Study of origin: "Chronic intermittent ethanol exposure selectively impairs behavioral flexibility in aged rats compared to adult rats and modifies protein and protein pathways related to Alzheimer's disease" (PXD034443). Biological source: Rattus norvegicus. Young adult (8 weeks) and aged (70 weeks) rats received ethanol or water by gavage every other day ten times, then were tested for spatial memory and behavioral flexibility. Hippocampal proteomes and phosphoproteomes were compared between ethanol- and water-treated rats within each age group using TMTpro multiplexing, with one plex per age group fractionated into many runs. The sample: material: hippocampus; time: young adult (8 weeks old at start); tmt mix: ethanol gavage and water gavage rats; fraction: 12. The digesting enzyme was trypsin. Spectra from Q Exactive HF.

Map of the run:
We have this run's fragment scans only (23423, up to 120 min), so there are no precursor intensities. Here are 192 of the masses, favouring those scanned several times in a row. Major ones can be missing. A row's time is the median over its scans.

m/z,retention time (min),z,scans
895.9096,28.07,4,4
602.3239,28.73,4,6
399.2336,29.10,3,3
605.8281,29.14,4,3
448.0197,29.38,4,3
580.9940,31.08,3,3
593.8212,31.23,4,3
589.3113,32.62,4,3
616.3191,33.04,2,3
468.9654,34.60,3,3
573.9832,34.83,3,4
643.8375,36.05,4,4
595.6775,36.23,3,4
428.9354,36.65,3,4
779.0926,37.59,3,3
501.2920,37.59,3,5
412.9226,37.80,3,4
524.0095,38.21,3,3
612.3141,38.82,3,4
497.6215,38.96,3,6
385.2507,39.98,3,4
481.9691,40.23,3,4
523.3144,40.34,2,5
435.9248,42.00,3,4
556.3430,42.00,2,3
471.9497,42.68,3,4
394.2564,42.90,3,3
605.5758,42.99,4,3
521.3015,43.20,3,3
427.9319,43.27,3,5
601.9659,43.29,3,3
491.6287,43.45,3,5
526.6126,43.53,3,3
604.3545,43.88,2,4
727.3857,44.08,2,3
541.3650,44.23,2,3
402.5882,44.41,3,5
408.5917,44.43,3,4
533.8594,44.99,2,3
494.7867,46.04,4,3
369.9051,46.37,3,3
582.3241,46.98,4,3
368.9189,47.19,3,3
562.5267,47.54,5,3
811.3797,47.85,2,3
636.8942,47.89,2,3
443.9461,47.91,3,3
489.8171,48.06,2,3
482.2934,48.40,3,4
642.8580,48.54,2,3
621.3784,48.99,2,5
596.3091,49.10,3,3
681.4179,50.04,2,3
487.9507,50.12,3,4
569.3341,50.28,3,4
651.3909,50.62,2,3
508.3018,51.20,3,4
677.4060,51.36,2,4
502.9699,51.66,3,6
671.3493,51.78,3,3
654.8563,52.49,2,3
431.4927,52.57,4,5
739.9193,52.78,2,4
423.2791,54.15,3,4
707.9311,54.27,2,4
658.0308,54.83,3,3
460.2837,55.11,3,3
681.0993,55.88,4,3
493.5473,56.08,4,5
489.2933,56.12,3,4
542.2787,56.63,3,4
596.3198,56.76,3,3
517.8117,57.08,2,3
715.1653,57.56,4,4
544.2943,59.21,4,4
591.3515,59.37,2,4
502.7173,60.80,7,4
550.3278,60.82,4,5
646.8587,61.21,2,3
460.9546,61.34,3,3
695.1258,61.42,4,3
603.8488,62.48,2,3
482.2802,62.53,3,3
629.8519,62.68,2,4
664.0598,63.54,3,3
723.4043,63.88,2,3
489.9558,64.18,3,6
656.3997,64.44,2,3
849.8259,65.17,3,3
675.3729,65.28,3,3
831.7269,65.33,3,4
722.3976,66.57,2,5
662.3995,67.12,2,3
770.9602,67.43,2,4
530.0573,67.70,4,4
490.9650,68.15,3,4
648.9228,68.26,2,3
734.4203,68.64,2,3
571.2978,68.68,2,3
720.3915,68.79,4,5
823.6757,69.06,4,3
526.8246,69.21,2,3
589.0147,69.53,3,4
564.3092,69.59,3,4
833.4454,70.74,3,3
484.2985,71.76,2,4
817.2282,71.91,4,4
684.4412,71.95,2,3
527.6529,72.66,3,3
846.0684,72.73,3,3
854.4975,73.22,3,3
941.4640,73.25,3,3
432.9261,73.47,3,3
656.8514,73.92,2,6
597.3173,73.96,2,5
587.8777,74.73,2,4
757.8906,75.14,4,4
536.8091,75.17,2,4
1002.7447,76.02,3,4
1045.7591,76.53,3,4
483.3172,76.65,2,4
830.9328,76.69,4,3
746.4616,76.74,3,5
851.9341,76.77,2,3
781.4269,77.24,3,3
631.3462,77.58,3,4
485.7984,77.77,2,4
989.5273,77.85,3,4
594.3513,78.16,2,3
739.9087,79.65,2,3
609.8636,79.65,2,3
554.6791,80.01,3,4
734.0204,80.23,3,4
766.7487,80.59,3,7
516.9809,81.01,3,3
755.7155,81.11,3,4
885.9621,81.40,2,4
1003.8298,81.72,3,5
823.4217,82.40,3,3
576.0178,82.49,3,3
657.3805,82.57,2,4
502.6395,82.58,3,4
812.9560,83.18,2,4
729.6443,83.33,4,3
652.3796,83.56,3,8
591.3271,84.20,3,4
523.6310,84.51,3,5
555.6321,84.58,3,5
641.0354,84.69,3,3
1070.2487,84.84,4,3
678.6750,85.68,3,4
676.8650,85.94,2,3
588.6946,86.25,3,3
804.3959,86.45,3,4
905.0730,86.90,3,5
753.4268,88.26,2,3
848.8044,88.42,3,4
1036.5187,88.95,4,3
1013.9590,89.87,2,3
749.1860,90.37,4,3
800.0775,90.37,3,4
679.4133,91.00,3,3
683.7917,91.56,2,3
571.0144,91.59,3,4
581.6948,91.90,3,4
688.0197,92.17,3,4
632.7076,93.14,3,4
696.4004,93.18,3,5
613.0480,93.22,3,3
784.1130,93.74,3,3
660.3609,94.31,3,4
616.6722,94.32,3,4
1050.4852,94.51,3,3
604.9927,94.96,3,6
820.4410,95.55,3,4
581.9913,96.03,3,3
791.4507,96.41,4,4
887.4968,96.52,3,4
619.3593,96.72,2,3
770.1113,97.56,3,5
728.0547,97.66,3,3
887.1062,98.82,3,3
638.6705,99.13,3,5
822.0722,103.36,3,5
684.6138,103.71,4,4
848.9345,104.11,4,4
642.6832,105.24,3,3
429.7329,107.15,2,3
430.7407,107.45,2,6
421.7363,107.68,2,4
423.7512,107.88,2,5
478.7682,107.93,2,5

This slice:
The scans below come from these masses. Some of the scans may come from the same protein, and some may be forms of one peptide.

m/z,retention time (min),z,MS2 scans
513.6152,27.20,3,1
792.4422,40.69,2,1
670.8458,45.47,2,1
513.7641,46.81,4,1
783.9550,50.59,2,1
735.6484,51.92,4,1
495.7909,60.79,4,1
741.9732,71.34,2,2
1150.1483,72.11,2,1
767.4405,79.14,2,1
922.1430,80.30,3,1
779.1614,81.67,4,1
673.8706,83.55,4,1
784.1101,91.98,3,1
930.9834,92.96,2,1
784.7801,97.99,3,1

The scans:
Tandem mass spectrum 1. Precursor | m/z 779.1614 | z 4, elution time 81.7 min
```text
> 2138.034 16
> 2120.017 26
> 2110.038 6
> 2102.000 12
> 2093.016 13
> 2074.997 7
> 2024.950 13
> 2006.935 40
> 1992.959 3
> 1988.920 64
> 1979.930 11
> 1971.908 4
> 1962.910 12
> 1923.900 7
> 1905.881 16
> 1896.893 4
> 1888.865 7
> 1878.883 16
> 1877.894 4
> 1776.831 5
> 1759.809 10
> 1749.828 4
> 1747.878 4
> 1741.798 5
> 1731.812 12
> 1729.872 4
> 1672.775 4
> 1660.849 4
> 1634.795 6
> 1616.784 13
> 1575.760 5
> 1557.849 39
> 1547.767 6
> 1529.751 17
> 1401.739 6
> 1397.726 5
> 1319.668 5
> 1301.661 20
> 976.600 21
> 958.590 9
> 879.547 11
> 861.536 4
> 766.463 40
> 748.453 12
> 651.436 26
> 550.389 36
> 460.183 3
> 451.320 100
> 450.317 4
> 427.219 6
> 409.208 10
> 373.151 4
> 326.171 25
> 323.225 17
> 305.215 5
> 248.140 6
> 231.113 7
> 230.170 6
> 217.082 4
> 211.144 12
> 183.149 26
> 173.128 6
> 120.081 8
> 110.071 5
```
Fragment assignments: y1 +K[+304.2071] = 451.320 | y2 +V = 550.389 | y3 +T = 651.436 | y4 +D = 766.463 | y5 +L = 879.547 | y6 +P = 976.600 | b11 = 1575.760 | b14 +GGS = 1776.831 | b15 +F = 1923.900 | b16 +T = 2024.950 | b17 +L = 2138.034 | y4-18 = 748.453 | y5-18 = 861.536 | y6-18 = 958.590 | b13-17 = 1672.775 | b14-17 = 1759.809 | b15-18 = 1905.881 | b16-18 = 2006.935 | b17-18 = 2120.017 | a11 = 1547.767 | a17 = 2110.038 | internal LP-28 = 183.149 | internal LP = 211.144 | internal DT = 217.082 | internal PLD = 326.171 | internal PLDT = 427.219 | immonium H = 110.071 | immonium F = 120.081 | tag ion = 305.215
Candidate peptides:
- [+304.2071]-QFDSPMPSPFHGGSFTLPLDTVK[+304.2071]	0.90

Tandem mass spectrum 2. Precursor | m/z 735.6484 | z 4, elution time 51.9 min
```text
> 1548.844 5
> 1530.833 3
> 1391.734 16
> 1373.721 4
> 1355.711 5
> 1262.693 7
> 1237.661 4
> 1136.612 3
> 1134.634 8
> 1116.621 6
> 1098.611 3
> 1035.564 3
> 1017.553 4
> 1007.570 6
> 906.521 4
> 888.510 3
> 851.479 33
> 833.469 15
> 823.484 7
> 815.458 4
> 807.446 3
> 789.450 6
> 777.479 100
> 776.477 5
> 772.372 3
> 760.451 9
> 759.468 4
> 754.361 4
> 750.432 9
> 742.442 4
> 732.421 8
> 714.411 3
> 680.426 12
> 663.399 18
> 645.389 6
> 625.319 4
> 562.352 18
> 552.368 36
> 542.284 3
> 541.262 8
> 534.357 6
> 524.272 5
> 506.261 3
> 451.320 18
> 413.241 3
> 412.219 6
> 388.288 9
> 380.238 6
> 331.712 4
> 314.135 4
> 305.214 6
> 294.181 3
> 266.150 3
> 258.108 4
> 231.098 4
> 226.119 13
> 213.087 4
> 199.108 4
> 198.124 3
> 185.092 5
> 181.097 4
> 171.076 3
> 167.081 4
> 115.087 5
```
Fragment assignments: y1 +K[+304.2071] = 451.320 | y2 +T = 552.368 | y3 +Q = 680.426 | y4 +P = 777.479 | y5 +E = 906.521 | y6 +T = 1007.570 | y7 +E = 1136.612 | y8 +T = 1237.661 | y11 +PTL = 1548.844 | b2 +K[+304.2071]E = 562.352 | b3 +T = 663.399 | b4 +S = 750.432 | b5 +T = 851.479 | b7 +PS = 1035.564 | b8 +V = 1134.634 | b9 +Q = 1262.693 | b10 +E = 1391.734 | y3-18(2+) = 331.712 | y4-18 = 759.468 | y4-17 = 760.451 | y4-18(2+) = 380.238 | y5-18 = 888.510 | y11-18 = 1530.833 | b3-18 = 645.389 | b4-18 = 732.421 | b5-18 = 833.469 | b7-18 = 1017.553 | b8-18 = 1116.621 | b10-18 = 1373.721 | a2 = 534.357 | a5 = 823.484 | internal PS-18 = 167.081 | internal TP-18 = 181.097 | internal PS = 185.092 | internal PQ-28 = 198.124 | internal TP = 199.108 | internal ET-18 = 213.087 | internal PQ = 226.119 | internal ET = 231.098 | internal QE = 258.108 | internal PSVQ = 412.219 | internal PTLT = 413.241 | internal PSVQE = 541.262 | internal PTLTE = 542.284 | tag ion = 305.214
Candidate peptides:
- K[+304.2071]ETSTPSVQEPTLTETEPQTK[+304.2071]	0.90
- [+304.2071]-KETSTPSVQEPTLTETEPQTK[+304.2071]	0.05
Localization is not certain.

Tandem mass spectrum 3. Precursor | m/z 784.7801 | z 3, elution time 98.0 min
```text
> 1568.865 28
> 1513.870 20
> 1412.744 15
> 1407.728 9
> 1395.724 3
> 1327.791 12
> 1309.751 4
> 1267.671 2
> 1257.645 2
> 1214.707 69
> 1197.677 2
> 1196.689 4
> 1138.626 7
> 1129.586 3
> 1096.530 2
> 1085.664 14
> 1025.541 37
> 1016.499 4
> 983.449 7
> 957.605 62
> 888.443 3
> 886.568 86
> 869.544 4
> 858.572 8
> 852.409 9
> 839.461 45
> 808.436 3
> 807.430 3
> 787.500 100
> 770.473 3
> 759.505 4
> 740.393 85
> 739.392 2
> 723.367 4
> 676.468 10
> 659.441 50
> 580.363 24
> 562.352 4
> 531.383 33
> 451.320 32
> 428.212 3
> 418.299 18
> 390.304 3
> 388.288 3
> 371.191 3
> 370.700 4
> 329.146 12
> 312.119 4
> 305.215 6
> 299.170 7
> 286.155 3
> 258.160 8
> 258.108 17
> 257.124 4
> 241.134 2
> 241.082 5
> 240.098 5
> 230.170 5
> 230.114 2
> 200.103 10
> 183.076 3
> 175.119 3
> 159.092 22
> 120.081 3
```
Fragment assignments: y1 +K[+304.2071] = 451.320 | y2 +E = 580.363 | y3 +C[+57.0215] = 740.393 | y3(2+) = 370.700 | y4 +V = 839.461 | y5 +W = 1025.541 | y6 +I = 1138.626 | y7 +E = 1267.671 | y8 +Q = 1395.724 | b1 +[+304.2071]-L = 418.299 | b2 +I = 531.383 | b3 +Q = 659.441 | b4 +Q = 787.500 | b5 +V = 886.568 | b6 +A = 957.605 | b7 +Q = 1085.664 | b8 +E = 1214.707 | b9 +I = 1327.791 | b10 +W = 1513.870 | y2-18 = 562.352 | y3-17 = 723.367 | b4-17 = 770.473 | b5-17 = 869.544 | b8-18 = 1196.689 | b8-17 = 1197.677 | a1 = 390.304 | a4 = 759.505 | a5 = 858.572 | internal AQ = 200.103 | internal QE-28 = 230.114 | internal QE-18 = 240.098 | internal QQ = 257.124 | internal QE = 258.108 | internal WV-28 = 258.160 | internal WV = 286.155 | internal QVA = 299.170 | internal AQE = 329.146 | internal QEI = 371.191 | internal VAQE = 428.212 | immonium W = 159.092 | tag ion = 305.215
Candidate peptides:
- [+304.2071]-LIQQVAQEIWVC[+57.0215]EK[+304.2071]	0.99

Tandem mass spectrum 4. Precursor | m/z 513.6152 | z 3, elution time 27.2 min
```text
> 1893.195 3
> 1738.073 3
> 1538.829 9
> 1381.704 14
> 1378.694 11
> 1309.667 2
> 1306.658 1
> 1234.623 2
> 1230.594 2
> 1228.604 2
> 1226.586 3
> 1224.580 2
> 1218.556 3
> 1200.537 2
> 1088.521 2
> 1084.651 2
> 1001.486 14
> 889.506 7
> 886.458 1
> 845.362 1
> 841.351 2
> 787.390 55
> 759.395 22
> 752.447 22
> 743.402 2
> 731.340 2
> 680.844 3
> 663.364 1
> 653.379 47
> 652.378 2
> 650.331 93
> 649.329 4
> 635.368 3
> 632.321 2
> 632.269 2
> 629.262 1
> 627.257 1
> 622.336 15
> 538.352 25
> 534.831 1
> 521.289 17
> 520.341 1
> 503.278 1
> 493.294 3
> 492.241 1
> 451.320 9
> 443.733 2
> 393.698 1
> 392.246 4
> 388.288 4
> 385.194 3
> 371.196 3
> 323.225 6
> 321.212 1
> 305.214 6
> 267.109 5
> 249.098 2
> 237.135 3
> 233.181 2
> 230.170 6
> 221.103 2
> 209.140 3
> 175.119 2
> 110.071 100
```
Fragment assignments: y1 +K[+304.2071] = 451.320 | y2 +S = 538.352 | y3 +D = 653.379 | y4 +V = 752.447 | y5 +H = 889.506 | b1 +[+304.2071]-S = 392.246 | b2 +E = 521.289 | b3 +E = 650.331 | b4 +H = 787.390 | b5 +V = 886.458 | b5(2+) = 443.733 | b6 +D = 1001.486 | b7 +S = 1088.521 | y2-18 = 520.341 | y3-18 = 635.368 | b2-18 = 503.278 | b3-18 = 632.321 | b4-18(2+) = 385.194 | b6-18(2+) = 492.241 | a2 = 493.294 | a3 = 622.336 | a4 = 759.395 | p = 1538.829 | internal HV-28 = 209.140 | internal HV = 237.135 | internal EH-18 = 249.098 | internal EH = 267.109 | immonium H = 110.071 | tag ion = 305.214
Candidate peptides:
- [+304.2071]-SEEHVDSK[+304.2071]	0.99

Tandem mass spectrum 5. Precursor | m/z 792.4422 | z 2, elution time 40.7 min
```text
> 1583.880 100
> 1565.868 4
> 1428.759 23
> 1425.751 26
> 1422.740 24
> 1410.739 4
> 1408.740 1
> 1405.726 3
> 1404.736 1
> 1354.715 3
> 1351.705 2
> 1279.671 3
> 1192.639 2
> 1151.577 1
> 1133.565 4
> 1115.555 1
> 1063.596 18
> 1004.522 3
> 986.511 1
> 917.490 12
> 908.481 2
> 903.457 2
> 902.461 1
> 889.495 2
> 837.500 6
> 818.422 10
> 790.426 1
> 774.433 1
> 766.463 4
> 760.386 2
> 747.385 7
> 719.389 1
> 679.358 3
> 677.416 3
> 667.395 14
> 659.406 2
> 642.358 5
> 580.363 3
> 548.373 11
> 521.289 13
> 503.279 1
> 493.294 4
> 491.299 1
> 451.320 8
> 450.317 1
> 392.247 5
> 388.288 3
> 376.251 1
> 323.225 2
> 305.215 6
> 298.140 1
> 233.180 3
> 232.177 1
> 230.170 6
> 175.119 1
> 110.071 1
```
Fragment assignments: y1 +K[+304.2071] = 451.320 | y2 +E = 580.363 | y3 +S = 667.395 | y4 +V = 766.463 | y5 +A = 837.500 | y7 +PE = 1063.596 | y8 +E = 1192.639 | b1 +[+304.2071]-S = 392.247 | b2 +E = 521.289 | b4 +PE = 747.385 | b5 +A = 818.422 | b6 +V = 917.490 | b7 +S = 1004.522 | b8 +E = 1133.565 | b2-18 = 503.279 | b7-18 = 986.511 | b8-18 = 1115.555 | a2 = 493.294 | a4 = 719.389 | a5 = 790.426 | a6 = 889.495 | p = 1583.880 | internal PEA = 298.140 | tag ion = 305.215
Candidate peptides:
- [+304.2071]-SEPEAVSEK[+304.2071]	0.99

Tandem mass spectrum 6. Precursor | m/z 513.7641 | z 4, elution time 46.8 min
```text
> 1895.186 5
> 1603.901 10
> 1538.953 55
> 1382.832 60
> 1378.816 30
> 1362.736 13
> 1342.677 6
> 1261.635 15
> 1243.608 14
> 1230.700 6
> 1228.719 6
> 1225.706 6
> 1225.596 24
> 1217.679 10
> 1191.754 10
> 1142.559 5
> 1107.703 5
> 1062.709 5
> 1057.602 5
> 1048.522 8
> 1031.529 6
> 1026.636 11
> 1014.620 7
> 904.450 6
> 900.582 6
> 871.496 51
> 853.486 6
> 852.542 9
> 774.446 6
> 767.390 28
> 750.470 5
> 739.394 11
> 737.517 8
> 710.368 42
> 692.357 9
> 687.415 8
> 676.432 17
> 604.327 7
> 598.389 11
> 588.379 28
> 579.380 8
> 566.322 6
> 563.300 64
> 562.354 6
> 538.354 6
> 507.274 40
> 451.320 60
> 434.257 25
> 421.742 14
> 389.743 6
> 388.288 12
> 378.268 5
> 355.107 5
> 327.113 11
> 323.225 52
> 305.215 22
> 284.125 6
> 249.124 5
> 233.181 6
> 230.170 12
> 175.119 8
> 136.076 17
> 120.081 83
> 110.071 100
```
Fragment assignments: y1 +K[+304.2071] = 451.320 | y2 +H = 588.379 | y4 +GE = 774.446 | y5 +P = 871.496 | y6 +C[+57.0215] = 1031.529 | y8 +ET[-18.0106] = 1243.608 | y9 +V = 1342.677 | b1 +[+304.2071]-E = 434.257 | b2 +E = 563.300 | b3 +F = 710.368 | y5-18 = 853.486 | y8-18 = 1225.596 | b3-18 = 692.357 | internal PGE = 284.125 | immonium H = 110.071 | immonium F = 120.081 | tag ion = 305.215
Candidate peptides:
- [+304.2071]-EEFVET[-18.0106]C[+57.0215]PGEHK[+304.2071]	0.65
- [+304.2071]-EEFVE[-18.0106]TC[+57.0215]PGEHK[+304.2071]	0.25
Localization is not certain.

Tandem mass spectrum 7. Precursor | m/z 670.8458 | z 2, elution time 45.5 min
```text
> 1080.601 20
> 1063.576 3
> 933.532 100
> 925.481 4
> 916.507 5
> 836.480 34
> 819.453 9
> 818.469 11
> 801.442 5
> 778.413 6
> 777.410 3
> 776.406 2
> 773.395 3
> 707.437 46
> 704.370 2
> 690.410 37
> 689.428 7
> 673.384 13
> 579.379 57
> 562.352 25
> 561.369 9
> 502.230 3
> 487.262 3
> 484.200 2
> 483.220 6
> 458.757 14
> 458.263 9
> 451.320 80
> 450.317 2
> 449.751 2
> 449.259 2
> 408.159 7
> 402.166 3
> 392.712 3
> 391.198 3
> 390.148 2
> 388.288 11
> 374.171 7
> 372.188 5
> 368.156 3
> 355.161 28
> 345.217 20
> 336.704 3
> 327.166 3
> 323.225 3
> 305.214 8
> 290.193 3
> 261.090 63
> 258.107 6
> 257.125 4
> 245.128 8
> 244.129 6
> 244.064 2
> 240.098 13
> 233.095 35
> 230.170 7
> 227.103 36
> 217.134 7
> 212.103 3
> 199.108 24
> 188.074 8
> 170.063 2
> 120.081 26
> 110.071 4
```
Fragment assignments: y1 +K[+304.2071] = 451.320 | y2 +Q = 579.379 | y3 +Q = 707.437 | y4 +E = 836.480 | y5 +P = 933.532 | y6 +F = 1080.601 | b2 +ME = 261.090 | b3 +F = 408.159 | y2-18 = 561.369 | y2-17 = 562.352 | y3-18 = 689.428 | y3-17 = 690.410 | y4-18 = 818.469 | y4-17 = 819.453 | y5-17 = 916.507 | y5-18(2+) = 458.263 | y5-17(2+) = 458.757 | y6-17 = 1063.576 | b3-18 = 390.148 | a2 = 233.095 | internal PE-28 = 199.108 | internal FP-28 = 217.134 | internal PE = 227.103 | internal EQ-18 = 240.098 | internal FP = 245.128 | internal QQ = 257.125 | internal EQ = 258.107 | internal PEQ = 355.161 | internal EFP = 374.171 | internal PEQQ = 483.220 | internal FPEQ = 502.230 | immonium F = 120.081 | tag ion = 305.214
Candidate peptides:
- MEFPEQQK[+304.2071]	0.99

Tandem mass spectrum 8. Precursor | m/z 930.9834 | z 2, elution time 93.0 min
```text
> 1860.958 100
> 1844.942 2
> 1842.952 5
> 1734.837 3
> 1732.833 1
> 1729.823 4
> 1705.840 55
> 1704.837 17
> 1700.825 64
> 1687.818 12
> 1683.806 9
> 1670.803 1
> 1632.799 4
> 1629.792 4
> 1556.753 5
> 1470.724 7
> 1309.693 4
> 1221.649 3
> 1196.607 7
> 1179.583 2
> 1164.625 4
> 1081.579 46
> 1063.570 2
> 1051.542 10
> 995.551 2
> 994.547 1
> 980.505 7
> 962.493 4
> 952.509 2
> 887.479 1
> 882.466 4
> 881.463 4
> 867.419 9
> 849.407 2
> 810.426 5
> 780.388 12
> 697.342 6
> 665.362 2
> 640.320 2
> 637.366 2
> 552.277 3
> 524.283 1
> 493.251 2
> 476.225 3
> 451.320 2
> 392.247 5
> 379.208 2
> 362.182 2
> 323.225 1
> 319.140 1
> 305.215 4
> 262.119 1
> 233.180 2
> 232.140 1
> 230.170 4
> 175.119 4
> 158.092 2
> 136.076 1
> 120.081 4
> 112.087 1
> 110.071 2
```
Fragment assignments: y1 +R = 175.119 | y2 +G = 232.140 | y3 +F = 379.208 | y4 +N = 493.251 | y5 +F = 640.320 | y6 +G = 697.342 | y7 +L = 810.426 | y8 +A = 881.463 | y9 +I = 994.547 | y10 +S = 1081.579 | y11 +D = 1196.607 | y12 +L = 1309.693 | b1 +[+304.2071]-S = 392.247 | b2 +C[+57.0215] = 552.277 | b3 +L = 665.362 | b4 +D = 780.388 | b5 +S = 867.419 | b6 +I = 980.505 | b7 +A = 1051.542 | b8 +L = 1164.625 | b9 +G = 1221.649 | y1-17 = 158.092 | y3-17 = 362.182 | y4-17 = 476.225 | y10-18 = 1063.570 | y11-17 = 1179.583 | b5-18 = 849.407 | b6-18 = 962.493 | a2 = 524.283 | a3 = 637.366 | a6 = 952.509 | p = 1860.958 | internal GFN = 319.140 | immonium R-17 = 112.087 | immonium F = 120.081 | tag ion = 305.215
Candidate peptides:
- [+304.2071]-SC[+57.0215]LDSIALGFNFGR	0.99

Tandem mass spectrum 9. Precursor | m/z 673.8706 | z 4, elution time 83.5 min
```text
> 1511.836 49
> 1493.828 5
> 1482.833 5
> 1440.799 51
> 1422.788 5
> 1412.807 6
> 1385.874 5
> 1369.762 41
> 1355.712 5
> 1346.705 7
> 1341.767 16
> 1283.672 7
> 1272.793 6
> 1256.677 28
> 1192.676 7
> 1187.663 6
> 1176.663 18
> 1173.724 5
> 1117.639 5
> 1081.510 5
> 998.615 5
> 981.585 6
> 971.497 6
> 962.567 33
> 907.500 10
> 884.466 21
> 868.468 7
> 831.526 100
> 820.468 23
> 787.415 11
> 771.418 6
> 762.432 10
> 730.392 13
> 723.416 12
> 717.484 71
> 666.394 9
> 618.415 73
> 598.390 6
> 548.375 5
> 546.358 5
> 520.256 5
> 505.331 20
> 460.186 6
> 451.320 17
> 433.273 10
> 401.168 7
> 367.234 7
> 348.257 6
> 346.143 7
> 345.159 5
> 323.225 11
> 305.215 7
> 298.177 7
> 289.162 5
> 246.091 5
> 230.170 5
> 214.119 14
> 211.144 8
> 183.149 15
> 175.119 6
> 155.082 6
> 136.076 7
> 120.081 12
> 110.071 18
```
Fragment assignments: y1 +R = 175.119 | y4 +TPM[+15.9949] = 520.256 | y6 +PL = 730.392 | y7 +G = 787.415 | y8 +P = 884.466 | y9 +S = 971.497 | y15 = 1493.828 | b3 +[+304.2071]-K[+304.2071]DE = 981.585 | b5 +W[+31.9898]G = 1256.677 | b6 +L = 1369.762 | b7 +A = 1440.799 | b8 +A = 1511.836 | y6-64 = 666.394 | y7-64 = 723.416 | y8-64 = 820.468 | y9-64 = 907.500 | y11-64 = 1117.639 | b7-18 = 1422.788 | a6 = 1341.767 | a7 = 1412.807 | internal PIS = 298.177 | internal TPM[+15.9949] = 346.143 | tag ion = 305.215
Candidate peptides:
- [+304.2071]-K[+304.2071]DEW[+31.9898]GLAAPISPGPLTPM[+15.9949]R	0.85
- anything else	0.15

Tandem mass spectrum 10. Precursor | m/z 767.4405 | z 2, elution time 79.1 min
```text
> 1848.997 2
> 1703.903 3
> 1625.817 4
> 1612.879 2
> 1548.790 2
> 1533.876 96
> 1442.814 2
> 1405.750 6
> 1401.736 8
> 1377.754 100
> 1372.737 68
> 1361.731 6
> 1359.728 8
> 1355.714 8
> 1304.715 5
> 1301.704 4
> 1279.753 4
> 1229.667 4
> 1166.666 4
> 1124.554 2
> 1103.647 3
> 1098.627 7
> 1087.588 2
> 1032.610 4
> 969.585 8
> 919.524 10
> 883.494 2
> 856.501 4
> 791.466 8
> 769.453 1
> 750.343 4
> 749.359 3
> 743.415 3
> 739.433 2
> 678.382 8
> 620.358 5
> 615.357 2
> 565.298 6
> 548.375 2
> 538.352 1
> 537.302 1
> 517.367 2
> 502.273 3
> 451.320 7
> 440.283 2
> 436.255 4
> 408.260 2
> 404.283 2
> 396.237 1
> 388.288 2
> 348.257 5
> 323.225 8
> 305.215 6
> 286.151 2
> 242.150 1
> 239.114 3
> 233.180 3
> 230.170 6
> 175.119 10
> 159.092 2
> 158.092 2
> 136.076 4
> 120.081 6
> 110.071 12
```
Fragment assignments: y1 +R = 175.119 | y4 +AQQ = 502.273 | y5 +I = 615.357 | y6 +Q = 743.415 | y7 +L = 856.501 | y8 +L = 969.585 | y9 +E = 1098.627 | b1 +[+304.2071]-M = 436.255 | b2 +E = 565.298 | b3 +L = 678.382 | b4 +L = 791.466 | b5 +Q = 919.524 | b6 +I = 1032.610 | b7 +A = 1103.647 | y1-17 = 158.092 | y2-17 = 286.151 | a1 = 408.260 | a2 = 537.302 | p = 1533.876 | tag ion = 305.215
Candidate peptides:
- [+304.2071]-MELLQIAQQR	0.99

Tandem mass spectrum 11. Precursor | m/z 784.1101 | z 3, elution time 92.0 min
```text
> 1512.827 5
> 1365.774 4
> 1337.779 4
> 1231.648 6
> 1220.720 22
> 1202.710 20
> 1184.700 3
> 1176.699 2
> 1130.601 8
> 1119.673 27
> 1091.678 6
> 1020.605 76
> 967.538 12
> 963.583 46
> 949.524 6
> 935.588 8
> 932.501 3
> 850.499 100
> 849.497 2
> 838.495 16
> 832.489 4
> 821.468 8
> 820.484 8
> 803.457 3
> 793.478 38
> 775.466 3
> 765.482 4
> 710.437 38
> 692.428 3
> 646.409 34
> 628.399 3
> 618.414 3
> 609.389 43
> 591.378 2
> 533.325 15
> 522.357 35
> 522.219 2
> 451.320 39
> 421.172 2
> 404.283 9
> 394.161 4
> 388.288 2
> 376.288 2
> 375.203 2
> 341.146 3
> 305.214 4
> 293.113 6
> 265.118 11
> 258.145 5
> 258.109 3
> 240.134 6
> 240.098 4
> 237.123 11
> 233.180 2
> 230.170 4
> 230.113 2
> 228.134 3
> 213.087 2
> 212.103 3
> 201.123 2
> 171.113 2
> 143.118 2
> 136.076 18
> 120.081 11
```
Fragment assignments: y1 +K[+304.2071] = 451.320 | y2 +A = 522.357 | y3 +S = 609.389 | y4 +T = 710.437 | y5 +Q = 838.495 | y6 +E = 967.538 | y7 +Y = 1130.601 | y8 +T = 1231.648 | b1 +[+304.2071]-V = 404.283 | b2 +E = 533.325 | b3 +L = 646.409 | b4 +F = 793.478 | b5 +G = 850.499 | b6 +L = 963.583 | b7 +G = 1020.605 | b8 +V = 1119.673 | b9 +T = 1220.720 | b11 +YE = 1512.827 | y3-18 = 591.378 | y4-18 = 692.428 | y5-18 = 820.484 | y5-17 = 821.468 | y6-18 = 949.524 | b3-18 = 628.399 | b4-18 = 775.466 | b5-18 = 832.489 | b9-18 = 1202.710 | b10-18 = 1365.774 | a1 = 376.288 | a3 = 618.414 | a4 = 765.482 | a6 = 935.588 | a8 = 1091.678 | internal GL-28 = 143.118 | internal GL = 171.113 | internal VT = 201.123 | internal QT-18 = 212.103 | internal GLG = 228.134 | internal QT = 230.113 | internal TY-28 = 237.123 | internal EQ-18 = 240.098 | internal GVT-18 = 240.134 | internal EQ = 258.109 | internal GVT = 258.145 | internal TY = 265.118 | internal YE = 293.113 | internal FGLG = 375.203 | internal TYE = 394.161 | internal YEQ = 421.172 | internal TYEQ = 522.219 | immonium F = 120.081 | immonium Y = 136.076 | tag ion = 305.214
Candidate peptides:
- [+304.2071]-VELFGLGVTYEQTSAK[+304.2071]	0.99

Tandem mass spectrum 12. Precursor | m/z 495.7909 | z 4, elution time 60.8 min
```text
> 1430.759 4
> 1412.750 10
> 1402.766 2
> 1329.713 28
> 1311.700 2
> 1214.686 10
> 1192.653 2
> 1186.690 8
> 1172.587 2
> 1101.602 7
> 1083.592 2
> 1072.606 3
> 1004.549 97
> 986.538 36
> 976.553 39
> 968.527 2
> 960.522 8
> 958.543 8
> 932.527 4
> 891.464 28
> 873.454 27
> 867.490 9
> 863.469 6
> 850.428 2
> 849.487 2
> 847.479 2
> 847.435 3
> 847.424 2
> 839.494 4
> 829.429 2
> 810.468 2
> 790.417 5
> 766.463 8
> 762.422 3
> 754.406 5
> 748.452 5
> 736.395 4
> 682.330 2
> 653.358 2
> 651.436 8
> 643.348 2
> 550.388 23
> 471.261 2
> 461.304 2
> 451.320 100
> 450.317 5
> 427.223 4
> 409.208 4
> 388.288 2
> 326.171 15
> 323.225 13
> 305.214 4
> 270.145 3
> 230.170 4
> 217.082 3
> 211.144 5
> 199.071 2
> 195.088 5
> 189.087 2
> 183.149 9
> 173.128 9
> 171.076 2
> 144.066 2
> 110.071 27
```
Against scan 1, the neutral mass is about 1133.48 Da lighter. Shared peaks include scan 1's y1, y2, y3 and y4. Moved by the same mass: that scan's b14 to 643.348 (b4 here), b15 to 790.417 (b5 here), b16 to 891.464 (b6 here), b17 to 1004.549 (b7 here).
Fragment assignments: y1 +K[+304.2071] = 451.320 | y2 +V = 550.388 | y3 +T = 651.436 | y4 +D = 766.463 | b4 = 643.348 | b5 +F = 790.417 | b6 +T = 891.464 | b7 +L = 1004.549 | b8 +P = 1101.602 | b9 +L = 1214.686 | b10 +D = 1329.713 | b11 +T = 1430.759 | y4-18 = 748.452 | b6-18 = 873.454 | b7-18 = 986.538 | b8-18 = 1083.592 | b10-18 = 1311.700 | b11-18 = 1412.750 | a5 = 762.422 | a6 = 863.469 | a7 = 976.553 | a9 = 1186.690 | a11 = 1402.766 | internal LP-28 = 183.149 | internal DT-28 = 189.087 | internal DT-18 = 199.071 | internal LP = 211.144 | internal DT = 217.082 | internal PLD = 326.171 | immonium H = 110.071 | tag ion = 305.214
Candidate peptides:
- [+304.2071]-HGGSFTLPLDTVK[+304.2071]	0.99

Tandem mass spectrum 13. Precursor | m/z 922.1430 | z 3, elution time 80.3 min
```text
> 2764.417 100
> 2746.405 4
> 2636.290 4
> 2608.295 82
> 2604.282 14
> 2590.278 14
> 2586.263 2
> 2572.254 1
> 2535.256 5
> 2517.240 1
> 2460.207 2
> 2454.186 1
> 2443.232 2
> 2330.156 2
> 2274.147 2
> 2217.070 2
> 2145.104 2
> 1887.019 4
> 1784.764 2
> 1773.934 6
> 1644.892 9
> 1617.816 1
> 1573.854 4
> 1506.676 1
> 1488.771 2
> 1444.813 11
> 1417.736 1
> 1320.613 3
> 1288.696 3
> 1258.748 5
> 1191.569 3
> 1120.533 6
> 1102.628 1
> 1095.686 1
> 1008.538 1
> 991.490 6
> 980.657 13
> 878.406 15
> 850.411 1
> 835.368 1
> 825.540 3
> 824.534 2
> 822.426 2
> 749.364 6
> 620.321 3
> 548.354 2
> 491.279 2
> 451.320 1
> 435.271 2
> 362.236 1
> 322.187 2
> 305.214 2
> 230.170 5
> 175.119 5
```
Fragment assignments: y1 +R = 175.119 | y2 +F = 322.187 | y3 +L = 435.271 | y4 +L = 548.354 | y5 +K[+304.2071] = 980.657 | y6 +D = 1095.686 | y7 +Y = 1258.748 | y9 +GE = 1444.813 | y10 +E = 1573.854 | y11 +A = 1644.892 | y12 +E = 1773.934 | y13 +I = 1887.019 | y14(2+) +E = 1008.538 | y15 +E = 2145.104 | y16 +E = 2274.147 | b1 +[+304.2071]-G = 362.236 | b2 +E = 491.279 | b3 +E = 620.321 | b4 +E = 749.364 | b5 +E = 878.406 | b6 +I = 991.490 | b7 +E = 1120.533 | b8 +A = 1191.569 | b9 +E = 1320.613 | b11 +GE = 1506.676 | b13 +YD = 1784.764 | b14 +K[+304.2071] = 2217.070 | b15 +L = 2330.156 | b16 +L = 2443.232 | a5 = 850.411 | p = 2764.417 | tag ion = 305.214
Candidate peptides:
- [+304.2071]-GEEEEIEAEGEYDK[+304.2071]LLFR	0.99

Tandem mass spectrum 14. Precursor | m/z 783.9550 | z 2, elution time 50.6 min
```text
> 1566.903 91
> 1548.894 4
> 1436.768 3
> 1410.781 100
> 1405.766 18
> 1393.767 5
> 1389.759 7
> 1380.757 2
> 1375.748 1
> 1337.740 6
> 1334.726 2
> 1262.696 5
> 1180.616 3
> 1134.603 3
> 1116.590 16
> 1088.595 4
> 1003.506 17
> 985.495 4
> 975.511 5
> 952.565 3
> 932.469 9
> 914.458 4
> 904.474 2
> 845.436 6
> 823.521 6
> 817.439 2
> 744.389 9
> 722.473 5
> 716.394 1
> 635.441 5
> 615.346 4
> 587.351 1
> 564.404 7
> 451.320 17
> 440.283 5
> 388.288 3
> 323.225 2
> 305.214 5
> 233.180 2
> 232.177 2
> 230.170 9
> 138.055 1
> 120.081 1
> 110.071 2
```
Fragment assignments: y1 +K[+304.2071] = 451.320 | y2 +L = 564.404 | y3 +A = 635.441 | y4 +S = 722.473 | y5 +T = 823.521 | y6 +E = 952.565 | b2 +[+304.2071]-YF = 615.346 | b3 +E = 744.389 | b4 +T = 845.436 | b5 +S = 932.469 | b6 +A = 1003.506 | b7 +L = 1116.590 | b5-18 = 914.458 | b6-18 = 985.495 | a1 = 440.283 | a2 = 587.351 | a3 = 716.394 | a4 = 817.439 | a5 = 904.474 | a6 = 975.511 | a7 = 1088.595 | p = 1566.903 | immonium F = 120.081 | tag ion = 305.214
Candidate peptides:
- [+304.2071]-YFETSALK[+304.2071]	0.99

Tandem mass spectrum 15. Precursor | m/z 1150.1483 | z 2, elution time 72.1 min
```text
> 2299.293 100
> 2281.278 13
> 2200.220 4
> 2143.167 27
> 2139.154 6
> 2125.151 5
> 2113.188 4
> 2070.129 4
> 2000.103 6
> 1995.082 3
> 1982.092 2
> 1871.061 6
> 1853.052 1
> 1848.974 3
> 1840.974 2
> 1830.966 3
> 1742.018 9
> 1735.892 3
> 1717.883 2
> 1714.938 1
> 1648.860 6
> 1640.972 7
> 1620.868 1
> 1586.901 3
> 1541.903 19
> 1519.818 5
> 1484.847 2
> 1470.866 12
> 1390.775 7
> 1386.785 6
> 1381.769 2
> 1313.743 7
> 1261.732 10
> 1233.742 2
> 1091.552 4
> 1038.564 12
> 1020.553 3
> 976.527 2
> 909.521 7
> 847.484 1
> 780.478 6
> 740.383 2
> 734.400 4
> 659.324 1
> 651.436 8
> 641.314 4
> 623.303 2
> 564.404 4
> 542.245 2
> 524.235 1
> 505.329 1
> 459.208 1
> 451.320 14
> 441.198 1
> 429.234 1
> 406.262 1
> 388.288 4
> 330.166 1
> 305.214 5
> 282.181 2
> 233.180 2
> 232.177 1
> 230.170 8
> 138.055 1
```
Fragment assignments: y1 +K[+304.2071] = 451.320 | y2 +L = 564.404 | y3 +S = 651.436 | y4 +E = 780.478 | y5 +E = 909.521 | y6 +E = 1038.564 | y7 +K[+304.2071] = 1470.866 | y8 +A = 1541.903 | y9 +V = 1640.972 | y10 +T = 1742.018 | y11 +E = 1871.061 | y12 +E = 2000.103 | y13 +I = 2113.188 | y14 +S = 2200.220 | b4 = 429.234 | b6 +ET = 659.324 | b9 +VAK[+304.2071] = 1261.732 | b10 +E = 1390.775 | b11 +E = 1519.818 | b12 +E = 1648.860 | b13 +S = 1735.892 | b14 +L = 1848.974 | y6-18 = 1020.553 | y11-18 = 1853.052 | y12-18 = 1982.092 | b3-18 = 282.181 | b6-18 = 641.314 | b7-18 = 740.383 | b13-18 = 1717.883 | b14-18 = 1830.966 | a9 = 1233.742 | a12 = 1620.868 | p = 2299.293 | internal SIE = 330.166 | internal SIEE = 459.208 | tag ion = 305.214
Candidate peptides:
- VSIEETVAK[+304.2071]EEESLK[+304.2071]	0.99

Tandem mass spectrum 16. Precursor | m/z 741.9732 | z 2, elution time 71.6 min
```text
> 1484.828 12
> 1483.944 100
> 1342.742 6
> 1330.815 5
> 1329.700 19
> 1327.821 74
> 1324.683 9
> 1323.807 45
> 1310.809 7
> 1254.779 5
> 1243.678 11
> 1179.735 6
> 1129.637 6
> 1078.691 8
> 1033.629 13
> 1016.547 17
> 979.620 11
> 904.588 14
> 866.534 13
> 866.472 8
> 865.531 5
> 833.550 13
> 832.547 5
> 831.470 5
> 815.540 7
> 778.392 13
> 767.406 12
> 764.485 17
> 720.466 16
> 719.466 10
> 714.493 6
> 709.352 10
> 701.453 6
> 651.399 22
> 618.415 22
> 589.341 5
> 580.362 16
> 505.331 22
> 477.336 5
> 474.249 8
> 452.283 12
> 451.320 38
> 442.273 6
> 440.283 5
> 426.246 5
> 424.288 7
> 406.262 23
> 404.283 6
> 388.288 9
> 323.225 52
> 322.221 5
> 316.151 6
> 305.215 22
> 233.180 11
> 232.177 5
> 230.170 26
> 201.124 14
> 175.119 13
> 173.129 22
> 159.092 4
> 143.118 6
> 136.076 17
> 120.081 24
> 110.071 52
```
Fragment assignments: y1 +K[+304.2071] = 451.320 | y2 +E = 580.362 | y3 +A = 651.399 | y4 +L = 764.485 | y5 +T = 865.531 | b1 +[+304.2071]-T = 406.262 | b2 +V = 505.331 | b3 +L = 618.415 | b4 +T = 719.466 | b5 +L = 832.547 | b4-18 = 701.453 | a2 = 477.336 | tag ion = 305.215
Candidate peptides:
- [+304.2071]-TVLTLAEK[+304.2071]	0.99

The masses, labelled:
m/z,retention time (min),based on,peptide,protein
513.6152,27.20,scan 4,[+304.2071]-SEEHVDSK[+304.2071],Map2
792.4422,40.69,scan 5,[+304.2071]-SEPEAVSEK[+304.2071],Map2
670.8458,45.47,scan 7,MEFPEQQK[+304.2071],Map2
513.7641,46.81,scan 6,[+304.2071]-EEFVET[-18.0106]C[+57.0215]PGEHK[+304.2071] (site uncertain),Map2
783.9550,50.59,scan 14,[+304.2071]-YFETSALK[+304.2071],Map2
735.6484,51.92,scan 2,K[+304.2071]ETSTPSVQEPTLTETEPQTK[+304.2071] (site uncertain),Map2
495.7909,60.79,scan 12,[+304.2071]-HGGSFTLPLDTVK[+304.2071],Map2
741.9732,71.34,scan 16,[+304.2071]-TVLTLAEK[+304.2071],Jakmip3
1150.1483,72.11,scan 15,VSIEETVAK[+304.2071]EEESLK[+304.2071],Map2
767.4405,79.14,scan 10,[+304.2071]-MELLQIAQQR,Jakmip3
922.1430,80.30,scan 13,[+304.2071]-GEEEEIEAEGEYDK[+304.2071]LLFR,Map2
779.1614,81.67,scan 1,[+304.2071]-QFDSPMPSPFHGGSFTLPLDTVK[+304.2071],Map2
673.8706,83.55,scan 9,[+304.2071]-K[+304.2071]DEW[+31.9898]GLAAPISPGPLTPM[+15.9949]R,Map2
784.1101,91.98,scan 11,[+304.2071]-VELFGLGVTYEQTSAK[+304.2071],Map2
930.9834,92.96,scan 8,[+304.2071]-SC[+57.0215]LDSIALGFNFGR,Map2
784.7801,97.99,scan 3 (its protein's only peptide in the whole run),[+304.2071]-LIQQVAQEIWVC[+57.0215]EK[+304.2071],Abcf2 (rests on one peptide)

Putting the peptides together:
- Scans 1, 2, 4, 5, 6, 7, 8, 9, 11, 12, 13, 14 and 15: 13 peptides of Microtubule-associated protein 2 (Map2, P15146). These scans cover residues 159-166, 275-293, 308-330, 421-441, 448-462, 522-530, 572-579, 710-723, 970-977, 990-1005, 1241-1258 and 1274-1285 of its 1861 residues.
- Scans 10 and 16: 2 peptides of Janus kinase and microtubule interacting protein 3 (Jakmip3, D3ZXX4). These scans cover residues 684-691 and 800-809 of its 846 residues.